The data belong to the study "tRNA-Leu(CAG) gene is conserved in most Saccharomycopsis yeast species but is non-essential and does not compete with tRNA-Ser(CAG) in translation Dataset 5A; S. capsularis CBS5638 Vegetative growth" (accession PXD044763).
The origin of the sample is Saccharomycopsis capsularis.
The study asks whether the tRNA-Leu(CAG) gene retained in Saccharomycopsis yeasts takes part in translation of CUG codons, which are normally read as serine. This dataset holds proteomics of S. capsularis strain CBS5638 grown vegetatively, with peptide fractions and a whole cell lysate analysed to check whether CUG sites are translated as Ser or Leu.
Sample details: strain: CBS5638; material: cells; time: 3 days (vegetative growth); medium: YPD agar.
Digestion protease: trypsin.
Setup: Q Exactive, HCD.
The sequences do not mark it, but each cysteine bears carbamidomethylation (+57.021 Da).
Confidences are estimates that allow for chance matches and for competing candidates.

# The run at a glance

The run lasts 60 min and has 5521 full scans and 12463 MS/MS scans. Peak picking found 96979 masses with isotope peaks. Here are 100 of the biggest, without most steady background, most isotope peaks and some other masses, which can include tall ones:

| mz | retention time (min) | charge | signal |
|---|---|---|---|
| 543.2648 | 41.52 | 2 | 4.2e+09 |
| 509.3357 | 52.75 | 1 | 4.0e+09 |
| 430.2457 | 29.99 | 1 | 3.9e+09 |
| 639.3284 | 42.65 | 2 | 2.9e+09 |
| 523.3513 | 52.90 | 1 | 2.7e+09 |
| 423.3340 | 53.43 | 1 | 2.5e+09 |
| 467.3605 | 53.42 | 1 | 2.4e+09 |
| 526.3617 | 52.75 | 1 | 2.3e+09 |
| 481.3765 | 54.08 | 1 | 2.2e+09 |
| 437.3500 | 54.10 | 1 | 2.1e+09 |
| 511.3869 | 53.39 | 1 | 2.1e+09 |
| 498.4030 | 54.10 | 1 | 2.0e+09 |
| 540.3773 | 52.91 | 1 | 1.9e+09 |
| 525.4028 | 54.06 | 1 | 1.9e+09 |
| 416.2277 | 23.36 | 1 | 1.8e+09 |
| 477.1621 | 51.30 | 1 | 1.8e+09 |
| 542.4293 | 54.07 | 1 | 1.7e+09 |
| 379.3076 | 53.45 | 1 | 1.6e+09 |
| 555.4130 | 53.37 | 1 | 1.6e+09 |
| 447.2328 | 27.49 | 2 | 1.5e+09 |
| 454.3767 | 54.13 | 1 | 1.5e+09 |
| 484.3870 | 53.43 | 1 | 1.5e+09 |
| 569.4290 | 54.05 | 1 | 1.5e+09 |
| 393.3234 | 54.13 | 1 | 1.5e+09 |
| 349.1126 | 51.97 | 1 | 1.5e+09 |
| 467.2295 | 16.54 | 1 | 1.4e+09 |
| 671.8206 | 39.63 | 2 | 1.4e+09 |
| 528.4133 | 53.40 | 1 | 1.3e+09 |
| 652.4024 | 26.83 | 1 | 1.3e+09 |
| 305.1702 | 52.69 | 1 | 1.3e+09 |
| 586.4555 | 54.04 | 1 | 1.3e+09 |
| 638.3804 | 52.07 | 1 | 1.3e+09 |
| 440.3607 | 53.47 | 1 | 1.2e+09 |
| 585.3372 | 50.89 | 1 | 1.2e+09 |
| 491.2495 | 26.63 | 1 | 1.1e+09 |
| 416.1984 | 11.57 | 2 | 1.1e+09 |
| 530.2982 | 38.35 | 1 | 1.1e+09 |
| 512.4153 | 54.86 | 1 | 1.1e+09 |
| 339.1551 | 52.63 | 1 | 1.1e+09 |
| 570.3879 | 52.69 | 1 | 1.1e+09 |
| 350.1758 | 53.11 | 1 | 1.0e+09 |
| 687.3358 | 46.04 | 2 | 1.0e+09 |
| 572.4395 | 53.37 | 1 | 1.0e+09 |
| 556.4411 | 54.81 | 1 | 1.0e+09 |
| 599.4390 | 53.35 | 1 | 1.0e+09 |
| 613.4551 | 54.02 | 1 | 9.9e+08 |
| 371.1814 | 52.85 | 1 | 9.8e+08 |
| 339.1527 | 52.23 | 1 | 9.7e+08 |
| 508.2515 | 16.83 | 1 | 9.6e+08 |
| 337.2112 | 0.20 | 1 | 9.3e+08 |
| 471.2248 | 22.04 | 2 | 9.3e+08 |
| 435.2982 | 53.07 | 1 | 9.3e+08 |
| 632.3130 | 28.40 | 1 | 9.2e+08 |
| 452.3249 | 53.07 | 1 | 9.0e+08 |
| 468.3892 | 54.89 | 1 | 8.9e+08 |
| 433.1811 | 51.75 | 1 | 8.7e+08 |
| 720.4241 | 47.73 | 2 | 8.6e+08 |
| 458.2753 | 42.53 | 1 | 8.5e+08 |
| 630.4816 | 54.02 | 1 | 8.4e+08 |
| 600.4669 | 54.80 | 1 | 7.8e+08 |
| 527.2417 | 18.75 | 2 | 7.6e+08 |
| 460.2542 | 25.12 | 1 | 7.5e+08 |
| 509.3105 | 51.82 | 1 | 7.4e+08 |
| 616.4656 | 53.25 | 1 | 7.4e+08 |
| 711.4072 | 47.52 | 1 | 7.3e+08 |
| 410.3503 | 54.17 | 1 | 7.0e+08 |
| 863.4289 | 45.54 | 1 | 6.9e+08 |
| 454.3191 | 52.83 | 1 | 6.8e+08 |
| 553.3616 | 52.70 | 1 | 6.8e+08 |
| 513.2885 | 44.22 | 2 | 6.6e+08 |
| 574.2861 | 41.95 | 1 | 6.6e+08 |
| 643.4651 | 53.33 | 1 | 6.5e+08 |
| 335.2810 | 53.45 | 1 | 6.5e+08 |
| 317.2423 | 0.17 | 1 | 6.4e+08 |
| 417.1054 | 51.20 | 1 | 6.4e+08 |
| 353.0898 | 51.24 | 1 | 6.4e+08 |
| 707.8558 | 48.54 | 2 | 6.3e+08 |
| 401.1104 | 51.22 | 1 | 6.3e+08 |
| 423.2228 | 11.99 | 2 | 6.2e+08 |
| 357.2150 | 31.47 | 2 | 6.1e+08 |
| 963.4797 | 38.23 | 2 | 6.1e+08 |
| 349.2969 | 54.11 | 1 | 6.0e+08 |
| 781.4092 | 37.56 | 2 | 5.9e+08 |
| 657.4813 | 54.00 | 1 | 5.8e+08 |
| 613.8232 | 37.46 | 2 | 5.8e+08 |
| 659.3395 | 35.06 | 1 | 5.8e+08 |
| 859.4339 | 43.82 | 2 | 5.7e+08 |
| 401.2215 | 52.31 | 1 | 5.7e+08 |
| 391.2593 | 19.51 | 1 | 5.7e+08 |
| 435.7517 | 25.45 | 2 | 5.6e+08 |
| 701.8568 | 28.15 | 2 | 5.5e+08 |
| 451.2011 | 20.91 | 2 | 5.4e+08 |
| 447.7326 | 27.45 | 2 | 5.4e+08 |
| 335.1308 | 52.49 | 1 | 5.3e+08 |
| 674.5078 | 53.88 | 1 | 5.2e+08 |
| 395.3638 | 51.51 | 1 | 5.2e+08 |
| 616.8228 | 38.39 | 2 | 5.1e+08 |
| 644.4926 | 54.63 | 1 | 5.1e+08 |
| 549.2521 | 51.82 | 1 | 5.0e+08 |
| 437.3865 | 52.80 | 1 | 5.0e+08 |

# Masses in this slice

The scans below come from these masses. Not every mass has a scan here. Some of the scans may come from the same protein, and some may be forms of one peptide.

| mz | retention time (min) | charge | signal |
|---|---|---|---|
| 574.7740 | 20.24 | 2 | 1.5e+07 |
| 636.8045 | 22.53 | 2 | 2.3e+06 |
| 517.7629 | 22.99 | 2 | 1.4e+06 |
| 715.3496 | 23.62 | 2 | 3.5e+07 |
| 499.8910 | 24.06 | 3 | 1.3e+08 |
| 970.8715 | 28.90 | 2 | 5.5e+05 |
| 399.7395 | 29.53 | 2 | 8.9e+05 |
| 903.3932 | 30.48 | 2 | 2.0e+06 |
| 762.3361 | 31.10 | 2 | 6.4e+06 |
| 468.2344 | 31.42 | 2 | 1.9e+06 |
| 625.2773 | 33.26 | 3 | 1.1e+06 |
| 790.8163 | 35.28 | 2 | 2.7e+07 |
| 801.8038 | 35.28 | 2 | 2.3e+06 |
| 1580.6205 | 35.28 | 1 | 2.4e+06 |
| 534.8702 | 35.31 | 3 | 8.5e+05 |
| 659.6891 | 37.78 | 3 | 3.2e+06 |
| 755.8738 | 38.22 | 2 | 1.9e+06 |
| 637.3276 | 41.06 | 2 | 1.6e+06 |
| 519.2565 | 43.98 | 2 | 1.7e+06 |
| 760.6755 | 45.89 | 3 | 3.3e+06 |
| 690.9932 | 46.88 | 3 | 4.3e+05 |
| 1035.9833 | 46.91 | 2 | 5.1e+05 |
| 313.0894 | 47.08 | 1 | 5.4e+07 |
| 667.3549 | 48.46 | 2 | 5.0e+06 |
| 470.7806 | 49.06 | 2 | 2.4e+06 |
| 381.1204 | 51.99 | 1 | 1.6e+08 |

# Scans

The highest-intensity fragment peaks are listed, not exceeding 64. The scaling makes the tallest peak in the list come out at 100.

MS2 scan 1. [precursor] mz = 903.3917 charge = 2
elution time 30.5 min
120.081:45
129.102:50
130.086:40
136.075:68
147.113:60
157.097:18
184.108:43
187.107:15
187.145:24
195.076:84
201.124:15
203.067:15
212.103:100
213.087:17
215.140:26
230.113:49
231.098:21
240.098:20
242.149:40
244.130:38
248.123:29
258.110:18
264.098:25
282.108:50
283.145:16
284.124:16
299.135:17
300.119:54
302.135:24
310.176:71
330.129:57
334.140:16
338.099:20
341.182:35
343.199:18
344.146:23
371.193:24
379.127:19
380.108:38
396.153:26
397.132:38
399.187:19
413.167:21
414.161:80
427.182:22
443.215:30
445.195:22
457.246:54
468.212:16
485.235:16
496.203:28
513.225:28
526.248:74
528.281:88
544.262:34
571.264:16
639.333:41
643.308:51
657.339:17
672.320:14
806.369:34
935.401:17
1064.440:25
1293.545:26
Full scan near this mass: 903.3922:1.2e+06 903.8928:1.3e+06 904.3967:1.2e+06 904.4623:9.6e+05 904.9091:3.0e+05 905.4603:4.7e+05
Proposed peptides:
1. NPSEVTQDEYN(deam)AFYK | 99%
Protein: Hsp90 family chaperone (DASC09_009120, A0AAV5QG49, Saccharomycopsis crataegensis)
Ion assignments: F immonium at 120.08; y(1)-H2O at 129.10; y(1)-NH3 at 130.09; Y immonium at 136.08; y(1) at 147.11; a(2) at 184.11; b(2)-NH3 at 195.08; b(2) at 212.10; b(3)-NH3 at 282.11; b(3) at 299.14; y(2) at 310.18; int. N(deam)AF at 334.14; y(3) at 457.25; y(7)(2+) at 468.21; y(4) at 528.28; y(5) at 643.31; y(6) at 806.37

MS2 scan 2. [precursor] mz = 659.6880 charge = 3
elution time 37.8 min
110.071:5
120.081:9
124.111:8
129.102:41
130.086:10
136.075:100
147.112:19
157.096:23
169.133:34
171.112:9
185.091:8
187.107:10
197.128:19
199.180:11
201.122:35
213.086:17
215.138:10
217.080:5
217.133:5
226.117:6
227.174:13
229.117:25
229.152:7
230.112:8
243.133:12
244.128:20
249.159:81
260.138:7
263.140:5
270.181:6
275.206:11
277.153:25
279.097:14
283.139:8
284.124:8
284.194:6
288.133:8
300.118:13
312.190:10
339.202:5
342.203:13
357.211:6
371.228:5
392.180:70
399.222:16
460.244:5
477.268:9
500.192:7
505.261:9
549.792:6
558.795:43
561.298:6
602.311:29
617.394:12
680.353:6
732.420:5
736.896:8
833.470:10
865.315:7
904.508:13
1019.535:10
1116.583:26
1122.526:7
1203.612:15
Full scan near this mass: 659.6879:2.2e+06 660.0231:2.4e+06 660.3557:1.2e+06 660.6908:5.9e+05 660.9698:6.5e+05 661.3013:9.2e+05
Proposed peptides: unassigned

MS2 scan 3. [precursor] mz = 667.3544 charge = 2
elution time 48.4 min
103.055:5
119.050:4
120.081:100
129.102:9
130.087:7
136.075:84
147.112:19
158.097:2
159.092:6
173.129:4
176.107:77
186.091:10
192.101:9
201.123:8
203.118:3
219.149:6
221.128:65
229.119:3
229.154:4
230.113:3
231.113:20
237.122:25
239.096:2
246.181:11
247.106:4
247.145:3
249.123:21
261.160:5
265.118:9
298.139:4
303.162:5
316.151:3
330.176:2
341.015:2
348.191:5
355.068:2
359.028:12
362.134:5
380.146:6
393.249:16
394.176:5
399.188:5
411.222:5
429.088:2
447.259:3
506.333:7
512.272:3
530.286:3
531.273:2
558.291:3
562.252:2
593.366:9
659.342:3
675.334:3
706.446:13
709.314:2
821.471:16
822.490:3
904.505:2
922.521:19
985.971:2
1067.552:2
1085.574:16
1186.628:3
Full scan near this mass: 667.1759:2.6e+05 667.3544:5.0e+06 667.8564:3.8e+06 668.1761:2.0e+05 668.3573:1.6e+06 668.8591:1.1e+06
Proposed peptides:
1. FTYTDLSLFVK | 99%
Protein: Aldolase (DASC09_009870, A0AAV5QGD9, Saccharomycopsis crataegensis)
Ion assignments: F immonium at 120.08; y(1)-H2O at 129.10; y(1)-NH3 at 130.09; Y immonium at 136.08; y(1) at 147.11; int. LS-CO at 173.13; int. LS at 201.12; int. FV-CO at 219.15; a(2) at 221.13; int. DL at 229.12; y(2)-NH3 at 229.15; b(2)-H2O at 231.11; int. TY-CO at 237.12; y(2) at 246.18; int. TY-H2O at 247.11; int. FV at 247.15; b(2) at 249.12; int. LF at 261.16; int. TY at 265.12; int. DLS-H2O at 298.14; int. DLS at 316.15; int. SLF at 348.19; int. YTD-H2O at 362.13; int. YTD at 380.15; y(3) at 393.25; b(3)-H2O at 394.18; int. SLFV at 447.26; y(4) at 506.33; y(5) at 593.37; y(6) at 706.45; y(7) at 821.47; y(8)-H2O at 904.51; y(8) at 922.52; y(9) at 1085.57; y(10) at 1186.63

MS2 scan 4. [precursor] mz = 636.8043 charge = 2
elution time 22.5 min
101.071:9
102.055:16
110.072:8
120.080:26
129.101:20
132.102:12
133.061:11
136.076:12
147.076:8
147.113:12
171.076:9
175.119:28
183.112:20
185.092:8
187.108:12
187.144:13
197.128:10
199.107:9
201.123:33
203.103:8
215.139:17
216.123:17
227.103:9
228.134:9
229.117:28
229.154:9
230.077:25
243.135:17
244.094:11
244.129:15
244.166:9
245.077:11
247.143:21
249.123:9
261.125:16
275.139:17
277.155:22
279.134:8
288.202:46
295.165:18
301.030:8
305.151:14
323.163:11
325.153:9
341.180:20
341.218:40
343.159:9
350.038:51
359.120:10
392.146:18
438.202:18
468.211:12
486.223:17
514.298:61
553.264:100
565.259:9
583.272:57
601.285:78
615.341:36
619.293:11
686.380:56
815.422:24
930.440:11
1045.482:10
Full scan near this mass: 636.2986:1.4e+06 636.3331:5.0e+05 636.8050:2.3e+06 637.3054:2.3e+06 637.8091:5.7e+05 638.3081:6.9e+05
Proposed peptides:
1. LN(deam)NDEATPELR | 55%
2. LNN(deam)DEATPELR | 40%
Too few site-determining ions to place the modification firmly.
Protein: Calcium-binding protein NCS-1 (DASC09_038160, A0AAV5QP45, Saccharomycopsis crataegensis)
Ion assignments for the first candidate: E immonium at 102.06; y(1) at 175.12; a(2) at 201.12; b(2) at 229.12; y(2) at 288.20; b(3)-H2O at 325.15; b(3) at 343.16; int. NDE at 359.12; y(4) at 514.30; y(5) at 615.34; y(6) at 686.38; y(7) at 815.42; y(8) at 930.44

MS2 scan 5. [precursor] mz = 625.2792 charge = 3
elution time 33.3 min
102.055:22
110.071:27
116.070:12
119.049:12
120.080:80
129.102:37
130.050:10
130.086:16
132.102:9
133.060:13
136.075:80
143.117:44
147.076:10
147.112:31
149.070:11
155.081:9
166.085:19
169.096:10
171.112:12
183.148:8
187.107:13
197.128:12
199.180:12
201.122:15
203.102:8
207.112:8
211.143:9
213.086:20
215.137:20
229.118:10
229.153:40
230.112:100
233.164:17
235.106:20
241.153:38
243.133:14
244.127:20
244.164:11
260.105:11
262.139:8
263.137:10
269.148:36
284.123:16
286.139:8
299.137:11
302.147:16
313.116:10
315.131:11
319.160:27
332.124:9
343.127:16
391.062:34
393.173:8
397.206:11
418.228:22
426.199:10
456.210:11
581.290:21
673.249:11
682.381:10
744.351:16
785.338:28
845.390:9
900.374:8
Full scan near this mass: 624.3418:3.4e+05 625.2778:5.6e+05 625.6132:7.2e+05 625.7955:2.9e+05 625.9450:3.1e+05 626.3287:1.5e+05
Proposed peptides:
1. DGFHTDLNETYYVGDK | 99%
Protein: Methionine aminopeptidase (DASC09_014940, A0AAV5QIE5, Saccharomycopsis crataegensis)
Ion assignments: E immonium at 102.06; H immonium at 110.07; F immonium at 120.08; y(1)-H2O at 129.10; y(1)-NH3 at 130.09; Y immonium at 136.08; y(1) at 147.11; y(2)-H2O at 244.13; y(2) at 262.14; y(3) at 319.16; y(4) at 418.23; int. YYV at 426.20; y(5) at 581.29; b(6) at 673.25; y(6) at 744.35; b(8) at 900.37

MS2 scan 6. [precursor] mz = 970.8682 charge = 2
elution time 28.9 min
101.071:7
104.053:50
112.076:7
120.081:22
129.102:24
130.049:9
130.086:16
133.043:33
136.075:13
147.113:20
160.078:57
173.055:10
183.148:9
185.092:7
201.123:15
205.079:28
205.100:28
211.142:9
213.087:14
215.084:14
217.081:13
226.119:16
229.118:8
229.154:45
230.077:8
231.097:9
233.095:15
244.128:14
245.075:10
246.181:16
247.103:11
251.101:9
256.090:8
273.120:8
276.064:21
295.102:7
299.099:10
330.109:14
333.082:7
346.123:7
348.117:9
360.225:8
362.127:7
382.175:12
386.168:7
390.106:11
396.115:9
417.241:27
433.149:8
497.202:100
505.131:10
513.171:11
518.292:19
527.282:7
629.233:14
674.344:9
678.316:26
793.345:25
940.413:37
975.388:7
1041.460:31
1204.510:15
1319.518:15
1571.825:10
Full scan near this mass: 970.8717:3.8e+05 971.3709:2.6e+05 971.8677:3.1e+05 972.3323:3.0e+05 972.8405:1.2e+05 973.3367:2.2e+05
Proposed peptides:
1. MTDGGCDYTFDCTGNVK | 99%
Protein: S-(hydroxymethyl)glutathione dehydrogenase (DASC09_012370, A0AAV5QGK2, Saccharomycopsis crataegensis)
Ion assignments: M immonium at 104.05; F immonium at 120.08; y(1)-H2O at 129.10; y(1)-NH3 at 130.09; C(cam) immonium at 133.04; Y immonium at 136.08; y(1) at 147.11; int. DG at 173.06; a(2) at 205.10; b(2)-H2O at 215.08; int. TD at 217.08; y(2)-NH3 at 229.15; int. DGG at 230.08; b(2) at 233.10; y(2) at 246.18; int. CD at 276.06; b(3)-H2O at 330.11; int. GCD at 333.08; b(3) at 348.12; y(3) at 360.23; int. DGGC at 390.11; y(4) at 417.24; int. CTGN at 433.15; y(5) at 518.29; y(6) at 678.32; y(7) at 793.35; y(8) at 940.41; y(9) at 1041.46; y(10) at 1204.51

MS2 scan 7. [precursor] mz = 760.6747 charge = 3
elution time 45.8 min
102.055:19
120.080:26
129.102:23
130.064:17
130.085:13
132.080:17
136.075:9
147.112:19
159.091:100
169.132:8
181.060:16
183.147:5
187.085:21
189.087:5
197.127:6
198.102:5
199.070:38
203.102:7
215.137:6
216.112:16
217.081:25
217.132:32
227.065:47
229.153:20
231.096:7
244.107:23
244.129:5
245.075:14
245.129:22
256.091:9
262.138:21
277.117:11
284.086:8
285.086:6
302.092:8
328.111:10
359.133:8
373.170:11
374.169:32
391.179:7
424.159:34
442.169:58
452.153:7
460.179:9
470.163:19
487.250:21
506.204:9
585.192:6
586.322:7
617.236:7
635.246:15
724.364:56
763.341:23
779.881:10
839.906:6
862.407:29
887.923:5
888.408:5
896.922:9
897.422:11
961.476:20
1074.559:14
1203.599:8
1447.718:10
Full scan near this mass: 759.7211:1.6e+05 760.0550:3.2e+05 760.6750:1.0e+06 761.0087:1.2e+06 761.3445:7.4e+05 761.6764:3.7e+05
Proposed peptides:
1. EDGWDTEPFELVVKEDEDK | 99%
Protein: Metallodipeptidase (DASC09_003940, A0AAV5QEC6, Saccharomycopsis crataegensis)
Ion assignments: a(1) at 102.06; F immonium at 120.08; y(1)-H2O at 129.10; y(1)-NH3 at 130.09; y(1) at 147.11; W immonium at 159.09; y(3)-H2O(2+) at 187.09; int. TE-CO at 203.10; int. GW-CO at 216.11; a(2) at 217.08; int. PF-CO at 217.13; b(2)-H2O at 227.07; int. TE at 231.10; int. GW at 244.11; y(2)-H2O at 244.13; b(2) at 245.08; int. PF at 245.13; y(2) at 262.14; int. FE at 277.12; b(3)-H2O at 284.09; b(3) at 302.09; int. DGW at 359.13; y(3)-H2O at 373.17; int. EPF at 374.17; y(3) at 391.18; int. GWDT at 460.18; b(4)-H2O at 470.16; int. PFEL at 487.25; y(4) at 506.20; b(5)-H2O at 585.19; int. PFELV at 586.32; y(5)-H2O at 617.24; y(5) at 635.25; y(12)(2+) at 724.36; y(6) at 763.34; y(13)-H2O(2+) at 779.88; y(7) at 862.41; y(15)-H2O(2+) at 887.92; y(15)-NH3(2+) at 888.41; y(15)(2+) at 896.92; y(15)(2+) isotope at 897.42; y(8) at 961.48; y(9) at 1074.56; y(10) at 1203.60; y(12) at 1447.72

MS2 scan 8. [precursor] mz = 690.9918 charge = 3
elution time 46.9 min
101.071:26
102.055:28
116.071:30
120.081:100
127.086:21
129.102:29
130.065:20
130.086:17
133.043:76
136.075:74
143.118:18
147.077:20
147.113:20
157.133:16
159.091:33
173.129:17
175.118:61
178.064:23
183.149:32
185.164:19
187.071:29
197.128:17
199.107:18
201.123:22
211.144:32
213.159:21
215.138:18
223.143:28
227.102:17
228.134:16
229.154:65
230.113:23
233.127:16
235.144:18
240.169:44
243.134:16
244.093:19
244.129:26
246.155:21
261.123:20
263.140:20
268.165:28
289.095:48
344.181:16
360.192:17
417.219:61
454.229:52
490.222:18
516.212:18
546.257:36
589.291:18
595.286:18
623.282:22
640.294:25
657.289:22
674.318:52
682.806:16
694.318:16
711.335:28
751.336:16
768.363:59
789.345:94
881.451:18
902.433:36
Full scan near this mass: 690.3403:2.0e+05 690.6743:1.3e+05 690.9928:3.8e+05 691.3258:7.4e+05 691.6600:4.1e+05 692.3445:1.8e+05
Proposed peptides:
1. (+26)-QLGEWAGLCQLDQEGNAR | 90%
Protein: 40S ribosomal protein S12 (DASC09_016530, A0AAV5QHS4, Saccharomycopsis crataegensis)
Ion assignments: Q immonium at 101.07; E immonium at 102.06; a(1) at 127.09; C(cam) immonium at 133.04; W immonium at 159.09; y(1) at 175.12; a(2) at 240.17; y(2) at 246.16; b(2) at 268.17; y(3) at 360.19; y(4) at 417.22; b(4) at 454.23; y(5) at 546.26; b(5)-NH3 at 623.28; y(6)-NH3 at 657.29; y(6) at 674.32; b(6)-NH3 at 694.32; b(6) at 711.34; b(7)-NH3 at 751.34; b(7) at 768.36; y(7) at 789.35; b(8) at 881.45; y(8) at 902.43

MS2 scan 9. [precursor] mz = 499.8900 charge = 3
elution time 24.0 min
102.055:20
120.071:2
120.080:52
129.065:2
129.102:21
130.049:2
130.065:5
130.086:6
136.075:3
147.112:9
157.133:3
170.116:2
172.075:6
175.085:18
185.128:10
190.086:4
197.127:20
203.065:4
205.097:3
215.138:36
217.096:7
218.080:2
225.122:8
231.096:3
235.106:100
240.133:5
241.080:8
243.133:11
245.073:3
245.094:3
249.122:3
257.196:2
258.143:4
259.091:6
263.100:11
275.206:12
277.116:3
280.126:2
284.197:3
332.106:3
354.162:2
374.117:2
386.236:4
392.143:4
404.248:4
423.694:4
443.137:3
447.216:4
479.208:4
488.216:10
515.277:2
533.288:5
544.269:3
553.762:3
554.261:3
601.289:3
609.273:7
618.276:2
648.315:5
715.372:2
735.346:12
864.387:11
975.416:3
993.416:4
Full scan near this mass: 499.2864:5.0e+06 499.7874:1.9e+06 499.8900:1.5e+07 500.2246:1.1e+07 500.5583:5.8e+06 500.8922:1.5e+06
Proposed peptides:
1. DFELEESDEEKK | 99%
Protein: Hsp90 family chaperone (DASC09_009120, A0AAV5QG49, Saccharomycopsis crataegensis)
Ion assignments: E immonium at 102.06; F immonium at 120.08; y(1)-H2O at 129.10; y(1)-NH3 at 130.09; y(1) at 147.11; int. SD at 203.07; int. EL-CO at 215.14; int. EL-H2O at 225.12; int. EE-CO at 231.10; a(2) at 235.11; int. EE-H2O at 241.08; int. EL at 243.13; b(2)-H2O at 245.09; int. FE-CO at 249.12; y(2)-H2O at 257.20; y(4)-H2O(2+) at 258.14; int. EE at 259.09; b(2) at 263.10; y(2) at 275.21; int. FE at 277.12; int. ESD at 332.11; int. DEE at 374.12; y(3)-H2O at 386.24; b(3) at 392.14; y(3) at 404.25; y(7)-H2O(2+) at 423.69; y(8)-H2O(2+) at 488.22; y(4)-H2O at 515.28; y(4) at 533.29; y(9)(2+) at 553.76; y(9)(2+) isotope at 554.26; y(10)-H2O(2+) at 609.27; y(10)(2+) at 618.28; y(5) at 648.32; y(6) at 735.35; y(7) at 864.39; y(8)-H2O at 975.42

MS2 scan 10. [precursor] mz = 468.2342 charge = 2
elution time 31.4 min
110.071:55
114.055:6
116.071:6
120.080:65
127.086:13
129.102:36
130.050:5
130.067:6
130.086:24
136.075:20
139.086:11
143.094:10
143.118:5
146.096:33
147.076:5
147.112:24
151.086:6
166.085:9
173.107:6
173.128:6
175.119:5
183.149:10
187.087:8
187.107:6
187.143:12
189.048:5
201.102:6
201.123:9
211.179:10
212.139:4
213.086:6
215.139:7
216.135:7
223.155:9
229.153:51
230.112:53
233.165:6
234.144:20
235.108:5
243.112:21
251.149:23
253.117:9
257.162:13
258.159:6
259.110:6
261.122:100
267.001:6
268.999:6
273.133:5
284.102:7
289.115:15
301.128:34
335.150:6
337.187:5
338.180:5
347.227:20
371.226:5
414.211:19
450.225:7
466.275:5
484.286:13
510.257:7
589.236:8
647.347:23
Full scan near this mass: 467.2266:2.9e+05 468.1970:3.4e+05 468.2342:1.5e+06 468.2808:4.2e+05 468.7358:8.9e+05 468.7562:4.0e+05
Proposed peptides:
1. (+26)-DFYHLSK | 85%
Protein: Porin (DASC09_000680, A0AAV5QEX3, Saccharomycopsis crataegensis)
Ion assignments: H immonium at 110.07; a(1) at 114.06; F immonium at 120.08; y(1)-H2O at 129.10; y(1)-NH3 at 130.09; Y immonium at 136.08; y(1) at 147.11; int. LS-CO at 173.13; int. LS at 201.12; y(2)-H2O at 216.14; int. HL-CO at 223.16; y(2) at 234.14; int. HL at 251.15; a(2) at 261.12; int. YH-CO at 273.13; b(2) at 289.12; int. YH at 301.13; int. HLS at 338.18; y(3) at 347.23; int. YHL at 414.21; y(4)-H2O at 466.28; y(4) at 484.29; b(4) at 589.24; y(5) at 647.35

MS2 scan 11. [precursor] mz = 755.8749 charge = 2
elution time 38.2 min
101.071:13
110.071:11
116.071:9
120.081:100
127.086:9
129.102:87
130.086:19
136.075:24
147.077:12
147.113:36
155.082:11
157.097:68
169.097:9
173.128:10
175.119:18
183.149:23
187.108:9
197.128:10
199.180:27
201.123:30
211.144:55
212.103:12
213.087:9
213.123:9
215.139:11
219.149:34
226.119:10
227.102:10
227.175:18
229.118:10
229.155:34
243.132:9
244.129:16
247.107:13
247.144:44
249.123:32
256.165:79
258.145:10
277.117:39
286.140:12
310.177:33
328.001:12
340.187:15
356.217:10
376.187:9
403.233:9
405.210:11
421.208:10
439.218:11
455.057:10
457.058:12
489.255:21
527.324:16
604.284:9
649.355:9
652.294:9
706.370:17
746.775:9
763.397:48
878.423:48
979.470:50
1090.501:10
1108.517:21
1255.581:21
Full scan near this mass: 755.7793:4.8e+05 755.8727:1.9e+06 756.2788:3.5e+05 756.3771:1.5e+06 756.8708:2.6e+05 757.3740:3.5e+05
Proposed peptides:
1. GVVFETN(deam)GGPLEYK | 99%
Protein: a variant or close relative of alcohol dehydrogenase (DASC09_031580, A0AAV5QNU6, Saccharomycopsis crataegensis)
Ion assignments: F immonium at 120.08; int. GP-CO at 127.09; a(2) at 129.10; y(1)-NH3 at 130.09; Y immonium at 136.08; y(1) at 147.11; int. GP at 155.08; b(2) at 157.10; int. PL-CO at 183.15; int. PL at 211.14; int. GGP at 212.10; int. LE-CO at 215.14; int. VF-CO at 219.15; int. LE at 243.13; int. VF at 247.14; int. FE-CO at 249.12; b(3) at 256.17; int. FE at 277.12; y(2) at 310.18; int. PLE at 340.19; int. VFE at 376.19; b(4) at 403.23; y(3)-H2O at 421.21; y(3) at 439.22; y(5) at 649.36; y(6) at 706.37; y(7) at 763.40; y(8) at 878.42; y(9) at 979.47; y(10)-H2O at 1090.50; y(10) at 1108.52; y(11) at 1255.58

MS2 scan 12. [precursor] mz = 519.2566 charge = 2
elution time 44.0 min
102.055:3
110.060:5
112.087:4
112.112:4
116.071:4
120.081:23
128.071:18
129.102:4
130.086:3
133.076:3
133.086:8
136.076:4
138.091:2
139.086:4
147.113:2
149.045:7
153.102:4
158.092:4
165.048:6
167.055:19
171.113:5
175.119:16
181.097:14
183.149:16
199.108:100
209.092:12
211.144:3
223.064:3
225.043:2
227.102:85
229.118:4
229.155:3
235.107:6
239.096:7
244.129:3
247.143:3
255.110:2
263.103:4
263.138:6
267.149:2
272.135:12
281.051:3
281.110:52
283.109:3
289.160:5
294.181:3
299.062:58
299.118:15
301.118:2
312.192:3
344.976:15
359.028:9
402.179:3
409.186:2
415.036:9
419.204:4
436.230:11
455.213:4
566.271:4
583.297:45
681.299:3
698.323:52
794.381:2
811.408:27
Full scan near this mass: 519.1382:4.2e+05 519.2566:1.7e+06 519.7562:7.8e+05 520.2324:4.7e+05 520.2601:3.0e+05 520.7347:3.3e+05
Proposed peptides:
1. (+26)-EAIDFFNR | 85%
Protein: alcohol dehydrogenase (DASC09_031580, A0AAV5QNU6, Saccharomycopsis crataegensis)
Ion assignments: E immonium at 102.06; R-NH3 immonium at 112.09; F immonium at 120.08; a(1) at 128.07; y(1)-NH3 at 158.09; y(1) at 175.12; a(2) at 199.11; b(2)-H2O at 209.09; b(2) at 227.10; int. ID at 229.12; int. DF-CO at 235.11; int. DF at 263.10; y(2)-NH3 at 272.14; y(2) at 289.16; a(3) at 312.19; int. FFN at 409.19; y(3)-NH3 at 419.20; y(3) at 436.23; b(4) at 455.21; y(4)-NH3 at 566.27; y(4) at 583.30; y(5)-NH3 at 681.30; y(5) at 698.32; y(6)-NH3 at 794.38; y(6) at 811.41

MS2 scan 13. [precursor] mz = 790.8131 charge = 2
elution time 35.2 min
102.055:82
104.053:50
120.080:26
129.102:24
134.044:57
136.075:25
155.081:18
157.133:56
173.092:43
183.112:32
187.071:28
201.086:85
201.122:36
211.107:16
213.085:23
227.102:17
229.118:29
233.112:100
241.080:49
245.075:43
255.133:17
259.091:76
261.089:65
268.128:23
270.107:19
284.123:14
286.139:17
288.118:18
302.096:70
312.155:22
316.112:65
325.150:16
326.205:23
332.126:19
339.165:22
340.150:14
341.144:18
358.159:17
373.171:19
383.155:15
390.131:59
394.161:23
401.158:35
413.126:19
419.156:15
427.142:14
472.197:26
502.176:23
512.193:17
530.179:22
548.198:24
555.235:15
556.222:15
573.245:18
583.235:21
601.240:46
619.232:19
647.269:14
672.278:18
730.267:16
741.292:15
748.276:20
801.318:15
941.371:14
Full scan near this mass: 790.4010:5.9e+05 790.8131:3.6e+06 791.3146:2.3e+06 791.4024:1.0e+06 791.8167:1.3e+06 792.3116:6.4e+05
Proposed peptides:
1. AEDEGVAESAMEEVD | 99%
Protein: Hsp90 family chaperone (DASC09_009120, A0AAV5QG49, Saccharomycopsis crataegensis)
Ion assignments: E immonium at 102.06; M immonium at 104.05; y(1) at 134.04; a(2) at 173.09; b(2) at 201.09; y(2) at 233.11; int. EGV-H2O at 268.13; int. EGV at 286.14; a(3) at 288.12; int. DEG at 302.10; b(3) at 316.11; int. AME at 332.13; int. EEV-H2O at 340.15; int. EEV at 358.16; int. MEE at 390.13; int. ESAM at 419.16; b(4)-H2O at 427.14; b(5) at 502.18; a(6) at 573.25; b(6)-H2O at 583.24; b(6) at 601.24; b(7) at 672.28; b(8) at 801.32; b(10)-H2O at 941.37

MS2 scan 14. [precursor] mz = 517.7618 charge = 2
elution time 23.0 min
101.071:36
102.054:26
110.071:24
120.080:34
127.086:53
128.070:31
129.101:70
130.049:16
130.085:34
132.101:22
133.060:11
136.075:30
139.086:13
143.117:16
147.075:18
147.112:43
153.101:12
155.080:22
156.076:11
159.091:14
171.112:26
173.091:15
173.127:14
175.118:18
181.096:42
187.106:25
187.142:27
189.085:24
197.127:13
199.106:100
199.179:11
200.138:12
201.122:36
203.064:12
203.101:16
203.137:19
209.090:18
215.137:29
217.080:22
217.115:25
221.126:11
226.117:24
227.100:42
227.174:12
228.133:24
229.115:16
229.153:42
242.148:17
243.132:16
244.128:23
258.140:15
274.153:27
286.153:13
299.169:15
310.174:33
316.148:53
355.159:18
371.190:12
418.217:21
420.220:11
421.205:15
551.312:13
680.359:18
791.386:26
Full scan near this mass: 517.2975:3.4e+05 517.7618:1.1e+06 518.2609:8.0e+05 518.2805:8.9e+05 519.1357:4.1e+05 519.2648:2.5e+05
Proposed peptides:
1. (+26)-EAQELQYK | 85%
Protein: Aldolase (DASC09_009870, A0AAV5QGD9, Saccharomycopsis crataegensis)
Ion assignments: Q immonium at 101.07; E immonium at 102.05; a(1) at 128.07; y(1)-H2O at 129.10; y(1)-NH3 at 130.09; Y immonium at 136.08; y(1) at 147.11; a(2) at 199.11; b(2)-H2O at 209.09; b(2) at 227.10; y(2) at 310.17; b(3) at 355.16; int. QEL at 371.19; y(3)-H2O at 420.22; y(3)-NH3 at 421.21; y(4) at 551.31; y(5) at 680.36; y(6)-NH3 at 791.39

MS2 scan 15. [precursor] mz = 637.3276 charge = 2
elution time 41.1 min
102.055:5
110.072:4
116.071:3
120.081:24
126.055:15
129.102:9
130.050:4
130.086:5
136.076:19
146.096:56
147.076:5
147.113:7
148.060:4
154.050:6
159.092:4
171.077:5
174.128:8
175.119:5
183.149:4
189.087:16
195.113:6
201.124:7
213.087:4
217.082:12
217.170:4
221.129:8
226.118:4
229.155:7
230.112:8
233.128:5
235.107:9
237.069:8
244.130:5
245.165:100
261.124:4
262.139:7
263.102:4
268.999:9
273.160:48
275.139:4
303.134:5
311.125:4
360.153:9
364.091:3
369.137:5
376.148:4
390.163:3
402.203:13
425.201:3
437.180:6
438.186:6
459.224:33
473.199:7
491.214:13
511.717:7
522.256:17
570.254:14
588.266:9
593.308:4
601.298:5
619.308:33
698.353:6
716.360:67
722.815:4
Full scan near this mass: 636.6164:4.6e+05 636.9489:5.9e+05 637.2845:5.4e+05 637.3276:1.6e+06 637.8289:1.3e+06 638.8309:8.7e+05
Proposed peptides:
1. (+26)-VFEGVPPPYDK | 90%
Protein: Ribosomal 60S subunit protein L16A (DASC09_026570, A0AAV5QLA8, Saccharomycopsis crataegensis)
Ion assignments: E immonium at 102.06; F immonium at 120.08; y(1)-H2O at 129.10; y(1)-NH3 at 130.09; Y immonium at 136.08; y(1) at 147.11; int. PP at 195.11; int. PY-CO at 233.13; y(2)-H2O at 244.13; a(2) at 245.17; int. PY at 261.12; y(2) at 262.14; b(2) at 273.16; int. PYD at 376.15; b(3) at 402.20; y(3) at 425.20; b(4) at 459.22; y(4) at 522.26; int. PPPYD at 570.25; y(5)-H2O at 601.30; y(5) at 619.31; y(6)-H2O at 698.35; y(6) at 716.36

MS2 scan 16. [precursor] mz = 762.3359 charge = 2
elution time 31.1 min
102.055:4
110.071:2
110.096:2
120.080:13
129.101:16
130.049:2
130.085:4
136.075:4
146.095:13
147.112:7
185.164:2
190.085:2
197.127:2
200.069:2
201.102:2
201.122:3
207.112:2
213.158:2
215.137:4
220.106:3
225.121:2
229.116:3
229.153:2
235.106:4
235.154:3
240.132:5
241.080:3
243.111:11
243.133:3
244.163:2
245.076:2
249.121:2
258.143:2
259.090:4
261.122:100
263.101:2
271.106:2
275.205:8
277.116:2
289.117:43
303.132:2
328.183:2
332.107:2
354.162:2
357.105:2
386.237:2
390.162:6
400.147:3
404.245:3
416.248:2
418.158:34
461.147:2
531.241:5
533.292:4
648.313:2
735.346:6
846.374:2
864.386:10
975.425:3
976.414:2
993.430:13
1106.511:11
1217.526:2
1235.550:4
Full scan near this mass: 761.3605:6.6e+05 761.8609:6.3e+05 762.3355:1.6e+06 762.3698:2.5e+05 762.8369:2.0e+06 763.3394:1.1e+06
Relative to scan 9, the neutral mass is about 26.01 Da heavier. The peaks in common include scan 9's y(1), y(2), y(3), y(4), y(5), y(6) and y(7). Shifted by that mass: scan 9's b(2) to 289.12, b(3) to 418.16.
Proposed peptides:
1. (+26)-DFELEESDEEKK | 80%
Protein: Hsp90 family chaperone (DASC09_009120, A0AAV5QG49, Saccharomycopsis crataegensis), if the peptide is right
Ion assignments: E immonium at 102.06; F immonium at 120.08; y(1)-H2O at 129.10; y(1)-NH3 at 130.09; y(1) at 147.11; int. EL-CO at 215.14; int. EL-H2O at 225.12; int. EK-H2O at 240.13; int. EE-H2O at 241.08; int. EL at 243.13; int. DE at 245.08; int. FE-CO at 249.12; int. EK at 258.14; int. EE at 259.09; a(2) at 261.12; b(2)-H2O at 271.11; y(2) at 275.21; int. FE at 277.12; b(2) at 289.12; int. ESD at 332.11; y(3)-H2O at 386.24; a(3) at 390.16; b(3)-H2O at 400.15; y(3) at 404.25; b(3) at 418.16; int. EESD at 461.15; b(4) at 531.24; y(4) at 533.29; y(5) at 648.31; y(6) at 735.35; y(7)-H2O at 846.37; y(7) at 864.39; y(8)-H2O at 975.43; y(8) at 993.43; y(9) at 1106.51; y(10) at 1235.55

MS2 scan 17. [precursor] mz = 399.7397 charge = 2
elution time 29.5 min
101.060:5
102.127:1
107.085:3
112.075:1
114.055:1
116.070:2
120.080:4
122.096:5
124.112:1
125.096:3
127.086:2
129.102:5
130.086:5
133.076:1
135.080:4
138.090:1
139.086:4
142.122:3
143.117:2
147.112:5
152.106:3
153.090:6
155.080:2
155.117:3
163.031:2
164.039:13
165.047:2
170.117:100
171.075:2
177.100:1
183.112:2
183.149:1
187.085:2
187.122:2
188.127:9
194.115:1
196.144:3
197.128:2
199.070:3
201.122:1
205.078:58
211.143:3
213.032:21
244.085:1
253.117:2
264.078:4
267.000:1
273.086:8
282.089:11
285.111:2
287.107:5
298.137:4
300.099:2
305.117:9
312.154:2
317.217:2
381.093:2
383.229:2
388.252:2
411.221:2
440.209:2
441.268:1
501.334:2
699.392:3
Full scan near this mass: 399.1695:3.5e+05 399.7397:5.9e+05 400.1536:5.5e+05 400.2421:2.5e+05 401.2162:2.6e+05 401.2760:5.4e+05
Proposed peptides:
1. (+26)-VGDLAGIK | 35%
Protein: alcohol dehydrogenase (DASC09_031580, A0AAV5QNU6, Saccharomycopsis crataegensis), if the peptide is right
Ion assignments: y(1)-H2O at 129.10; y(1)-NH3 at 130.09; y(1) at 147.11; a(2) at 155.12; b(2) at 183.11; b(3) at 298.14; y(3) at 317.22; a(4) at 383.23; y(4) at 388.25; b(4) at 411.22; y(5) at 501.33

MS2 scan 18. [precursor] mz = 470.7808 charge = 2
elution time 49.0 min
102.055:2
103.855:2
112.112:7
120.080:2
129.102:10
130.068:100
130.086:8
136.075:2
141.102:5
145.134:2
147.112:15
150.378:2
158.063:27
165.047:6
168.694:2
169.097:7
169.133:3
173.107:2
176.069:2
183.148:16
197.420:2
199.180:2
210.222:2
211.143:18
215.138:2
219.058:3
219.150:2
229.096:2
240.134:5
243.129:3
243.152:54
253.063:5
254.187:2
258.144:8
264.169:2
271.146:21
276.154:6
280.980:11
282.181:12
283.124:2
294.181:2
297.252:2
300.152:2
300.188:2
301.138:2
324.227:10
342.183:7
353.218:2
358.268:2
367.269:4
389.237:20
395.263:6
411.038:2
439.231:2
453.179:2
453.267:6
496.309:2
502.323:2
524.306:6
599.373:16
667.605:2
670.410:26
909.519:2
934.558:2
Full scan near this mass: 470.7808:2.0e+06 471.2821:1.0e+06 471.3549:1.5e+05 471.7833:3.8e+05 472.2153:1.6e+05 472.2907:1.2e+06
Proposed peptides:
1. (+26)-MIAPLLEK | 90%
Protein: Thioredoxin (DASC09_018160, A0AAV5QII3, Saccharomycopsis crataegensis)
Ion assignments: E immonium at 102.06; y(1)-H2O at 129.10; a(1) at 130.07; y(1)-NH3 at 130.09; int. AP-CO at 141.10; y(1) at 147.11; b(1) at 158.06; int. AP at 169.10; int. PL-CO at 183.15; int. PL at 211.14; a(2) at 243.15; y(2)-H2O at 258.14; b(2) at 271.15; y(2) at 276.15; int. IAP at 282.18; y(5)(2+) at 300.19; int. PLL at 324.23; b(3) at 342.18; y(3) at 389.24; int. IAPL at 395.26; b(4) at 439.23; int. PLLE at 453.27; y(4) at 502.32; y(5) at 599.37; y(6) at 670.41

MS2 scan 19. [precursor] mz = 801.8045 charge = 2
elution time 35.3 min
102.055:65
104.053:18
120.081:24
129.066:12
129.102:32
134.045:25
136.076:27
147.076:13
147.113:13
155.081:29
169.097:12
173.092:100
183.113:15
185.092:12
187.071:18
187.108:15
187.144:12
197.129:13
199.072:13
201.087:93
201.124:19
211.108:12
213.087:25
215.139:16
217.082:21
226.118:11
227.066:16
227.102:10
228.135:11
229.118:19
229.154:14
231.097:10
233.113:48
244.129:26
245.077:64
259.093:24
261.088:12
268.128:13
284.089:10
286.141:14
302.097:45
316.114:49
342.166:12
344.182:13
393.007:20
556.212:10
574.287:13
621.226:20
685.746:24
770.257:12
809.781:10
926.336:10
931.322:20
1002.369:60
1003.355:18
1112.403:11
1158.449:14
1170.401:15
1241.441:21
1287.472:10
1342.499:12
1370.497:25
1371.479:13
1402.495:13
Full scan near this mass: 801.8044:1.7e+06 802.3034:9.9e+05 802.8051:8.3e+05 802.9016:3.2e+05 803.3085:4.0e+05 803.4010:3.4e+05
Against scan 13, this peptide measures about 21.98 Da heavier. The peaks in common include that scan's b(2), b(3), y(1) and y(2).
Proposed peptides:
1. AEDEGVAESAMEEVD with a sodium ion in place of a proton (+21.982 Da); the site is not settled | 90%
Protein: Hsp90 family chaperone (DASC09_009120, A0AAV5QG49, Saccharomycopsis crataegensis)
Ion assignments: E immonium at 102.06; M immonium at 104.05; y(1) at 134.05; a(2) at 173.09; b(2) at 201.09; int. GVA at 228.14; y(2) at 233.11; int. EGV-H2O at 268.13; int. DEG-H2O at 284.09; int. EGV at 286.14; int. DEG at 302.10; b(3) at 316.11; y(8) at 931.32; y(9) at 1002.37; b(11) at 1112.40; y(11) at 1158.45; b(12) at 1241.44; a(13) at 1342.50; b(13) at 1370.50

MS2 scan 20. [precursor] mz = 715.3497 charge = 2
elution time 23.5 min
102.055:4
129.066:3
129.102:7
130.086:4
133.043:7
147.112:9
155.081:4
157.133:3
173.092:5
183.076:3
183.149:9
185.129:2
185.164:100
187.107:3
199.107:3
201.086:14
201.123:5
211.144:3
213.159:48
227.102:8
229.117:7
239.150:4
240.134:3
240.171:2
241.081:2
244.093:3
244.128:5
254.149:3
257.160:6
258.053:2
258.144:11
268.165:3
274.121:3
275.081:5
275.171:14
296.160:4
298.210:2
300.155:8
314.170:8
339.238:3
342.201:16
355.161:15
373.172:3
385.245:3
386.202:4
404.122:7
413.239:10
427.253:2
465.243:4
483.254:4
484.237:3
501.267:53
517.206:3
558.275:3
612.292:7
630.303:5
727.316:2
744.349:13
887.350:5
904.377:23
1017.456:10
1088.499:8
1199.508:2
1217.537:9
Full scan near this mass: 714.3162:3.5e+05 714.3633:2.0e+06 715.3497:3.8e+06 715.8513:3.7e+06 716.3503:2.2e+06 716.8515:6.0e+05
Proposed peptides: unassigned

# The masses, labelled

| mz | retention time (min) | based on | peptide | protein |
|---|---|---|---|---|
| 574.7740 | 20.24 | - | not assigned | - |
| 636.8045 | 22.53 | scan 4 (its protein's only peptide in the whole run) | LN(deam)NDEATPELR (site uncertain) | Calcium-binding protein NCS-1 (A0AAV5QP45) (rests on one peptide) |
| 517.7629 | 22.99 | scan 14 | (+26)-EAQELQYK | Aldolase (A0AAV5QGD9) |
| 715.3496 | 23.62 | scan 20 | not assigned | - |
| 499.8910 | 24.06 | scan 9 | DFELEESDEEKK | Hsp90 family chaperone (A0AAV5QG49) |
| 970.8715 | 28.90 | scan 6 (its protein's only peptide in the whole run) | MTDGGCDYTFDCTGNVK | S-(hydroxymethyl)glutathione dehydrogenase (A0AAV5QGK2) (rests on one peptide) |
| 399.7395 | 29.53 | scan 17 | (+26)-VGDLAGIK (only a guess) | alcohol dehydrogenase (A0AAV5QNU6), if the peptide is right |
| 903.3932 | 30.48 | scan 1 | NPSEVTQDEYN(deam)AFYK | Hsp90 family chaperone (A0AAV5QG49) |
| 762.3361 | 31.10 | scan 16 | (+26)-DFELEESDEEKK (uncertain) | Hsp90 family chaperone (A0AAV5QG49), if the peptide is right |
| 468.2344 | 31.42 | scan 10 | (+26)-DFYHLSK | Porin (A0AAV5QEX3) |
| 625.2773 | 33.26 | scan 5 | DGFHTDLNETYYVGDK | Methionine aminopeptidase (A0AAV5QIE5) |
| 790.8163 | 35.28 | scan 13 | AEDEGVAESAMEEVD | Hsp90 family chaperone (A0AAV5QG49) |
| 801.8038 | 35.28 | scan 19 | AEDEGVAESAMEEVD + a sodium ion in place of a proton (+21.982 Da) (site open) | Hsp90 family chaperone (A0AAV5QG49) |
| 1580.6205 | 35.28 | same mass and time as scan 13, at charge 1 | AEDEGVAESAMEEVD | Hsp90 family chaperone (A0AAV5QG49) |
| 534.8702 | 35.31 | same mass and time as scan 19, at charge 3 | AEDEGVAESAMEEVD and a sodium ion in place of a proton (+21.982 Da), position not fixed by the fragments | Hsp90 family chaperone (A0AAV5QG49) |
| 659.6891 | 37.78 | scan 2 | not assigned | - |
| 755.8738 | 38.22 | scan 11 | GVVFETN(deam)GGPLEYK | a variant or close relative of alcohol dehydrogenase (A0AAV5QNU6) |
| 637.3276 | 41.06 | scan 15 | (+26)-VFEGVPPPYDK | Ribosomal 60S subunit protein L16A (A0AAV5QLA8) |
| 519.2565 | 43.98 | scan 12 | (+26)-EAIDFFNR | alcohol dehydrogenase (A0AAV5QNU6) |
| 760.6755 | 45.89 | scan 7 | EDGWDTEPFELVVKEDEDK | Metallodipeptidase (A0AAV5QEC6) |
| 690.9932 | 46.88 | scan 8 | (+26)-QLGEWAGLCQLDQEGNAR | 40S ribosomal protein S12 (A0AAV5QHS4) |
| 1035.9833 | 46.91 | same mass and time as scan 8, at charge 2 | (+26)-QLGEWAGLCQLDQEGNAR | 40S ribosomal protein S12 (A0AAV5QHS4) |
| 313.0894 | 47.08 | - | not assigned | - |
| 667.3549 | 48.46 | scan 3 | FTYTDLSLFVK | Aldolase (A0AAV5QGD9) |
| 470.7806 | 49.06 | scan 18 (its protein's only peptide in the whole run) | (+26)-MIAPLLEK | Thioredoxin (A0AAV5QII3) (rests on one peptide) |
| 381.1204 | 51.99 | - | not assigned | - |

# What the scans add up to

- Scans 1, 9, 13 and 19: 3 peptides of Hsp90 family chaperone (DASC09_009120, A0AAV5QG49, Saccharomycopsis crataegensis). These scans cover residues 275-289, 522-533 and 689-703 of its 703 residues. Scan 16 may belong here too.
- Scans 3 and 14: 2 peptides of Aldolase (DASC09_009870, A0AAV5QGD9, Saccharomycopsis crataegensis). These scans cover residues 169-179 and 239-246 of its 309 residues.
- Scans 11 and 12: 2 peptides of alcohol dehydrogenase (DASC09_031580, A0AAV5QNU6, Saccharomycopsis crataegensis) or of its close relatives. Scan 17 may belong here too.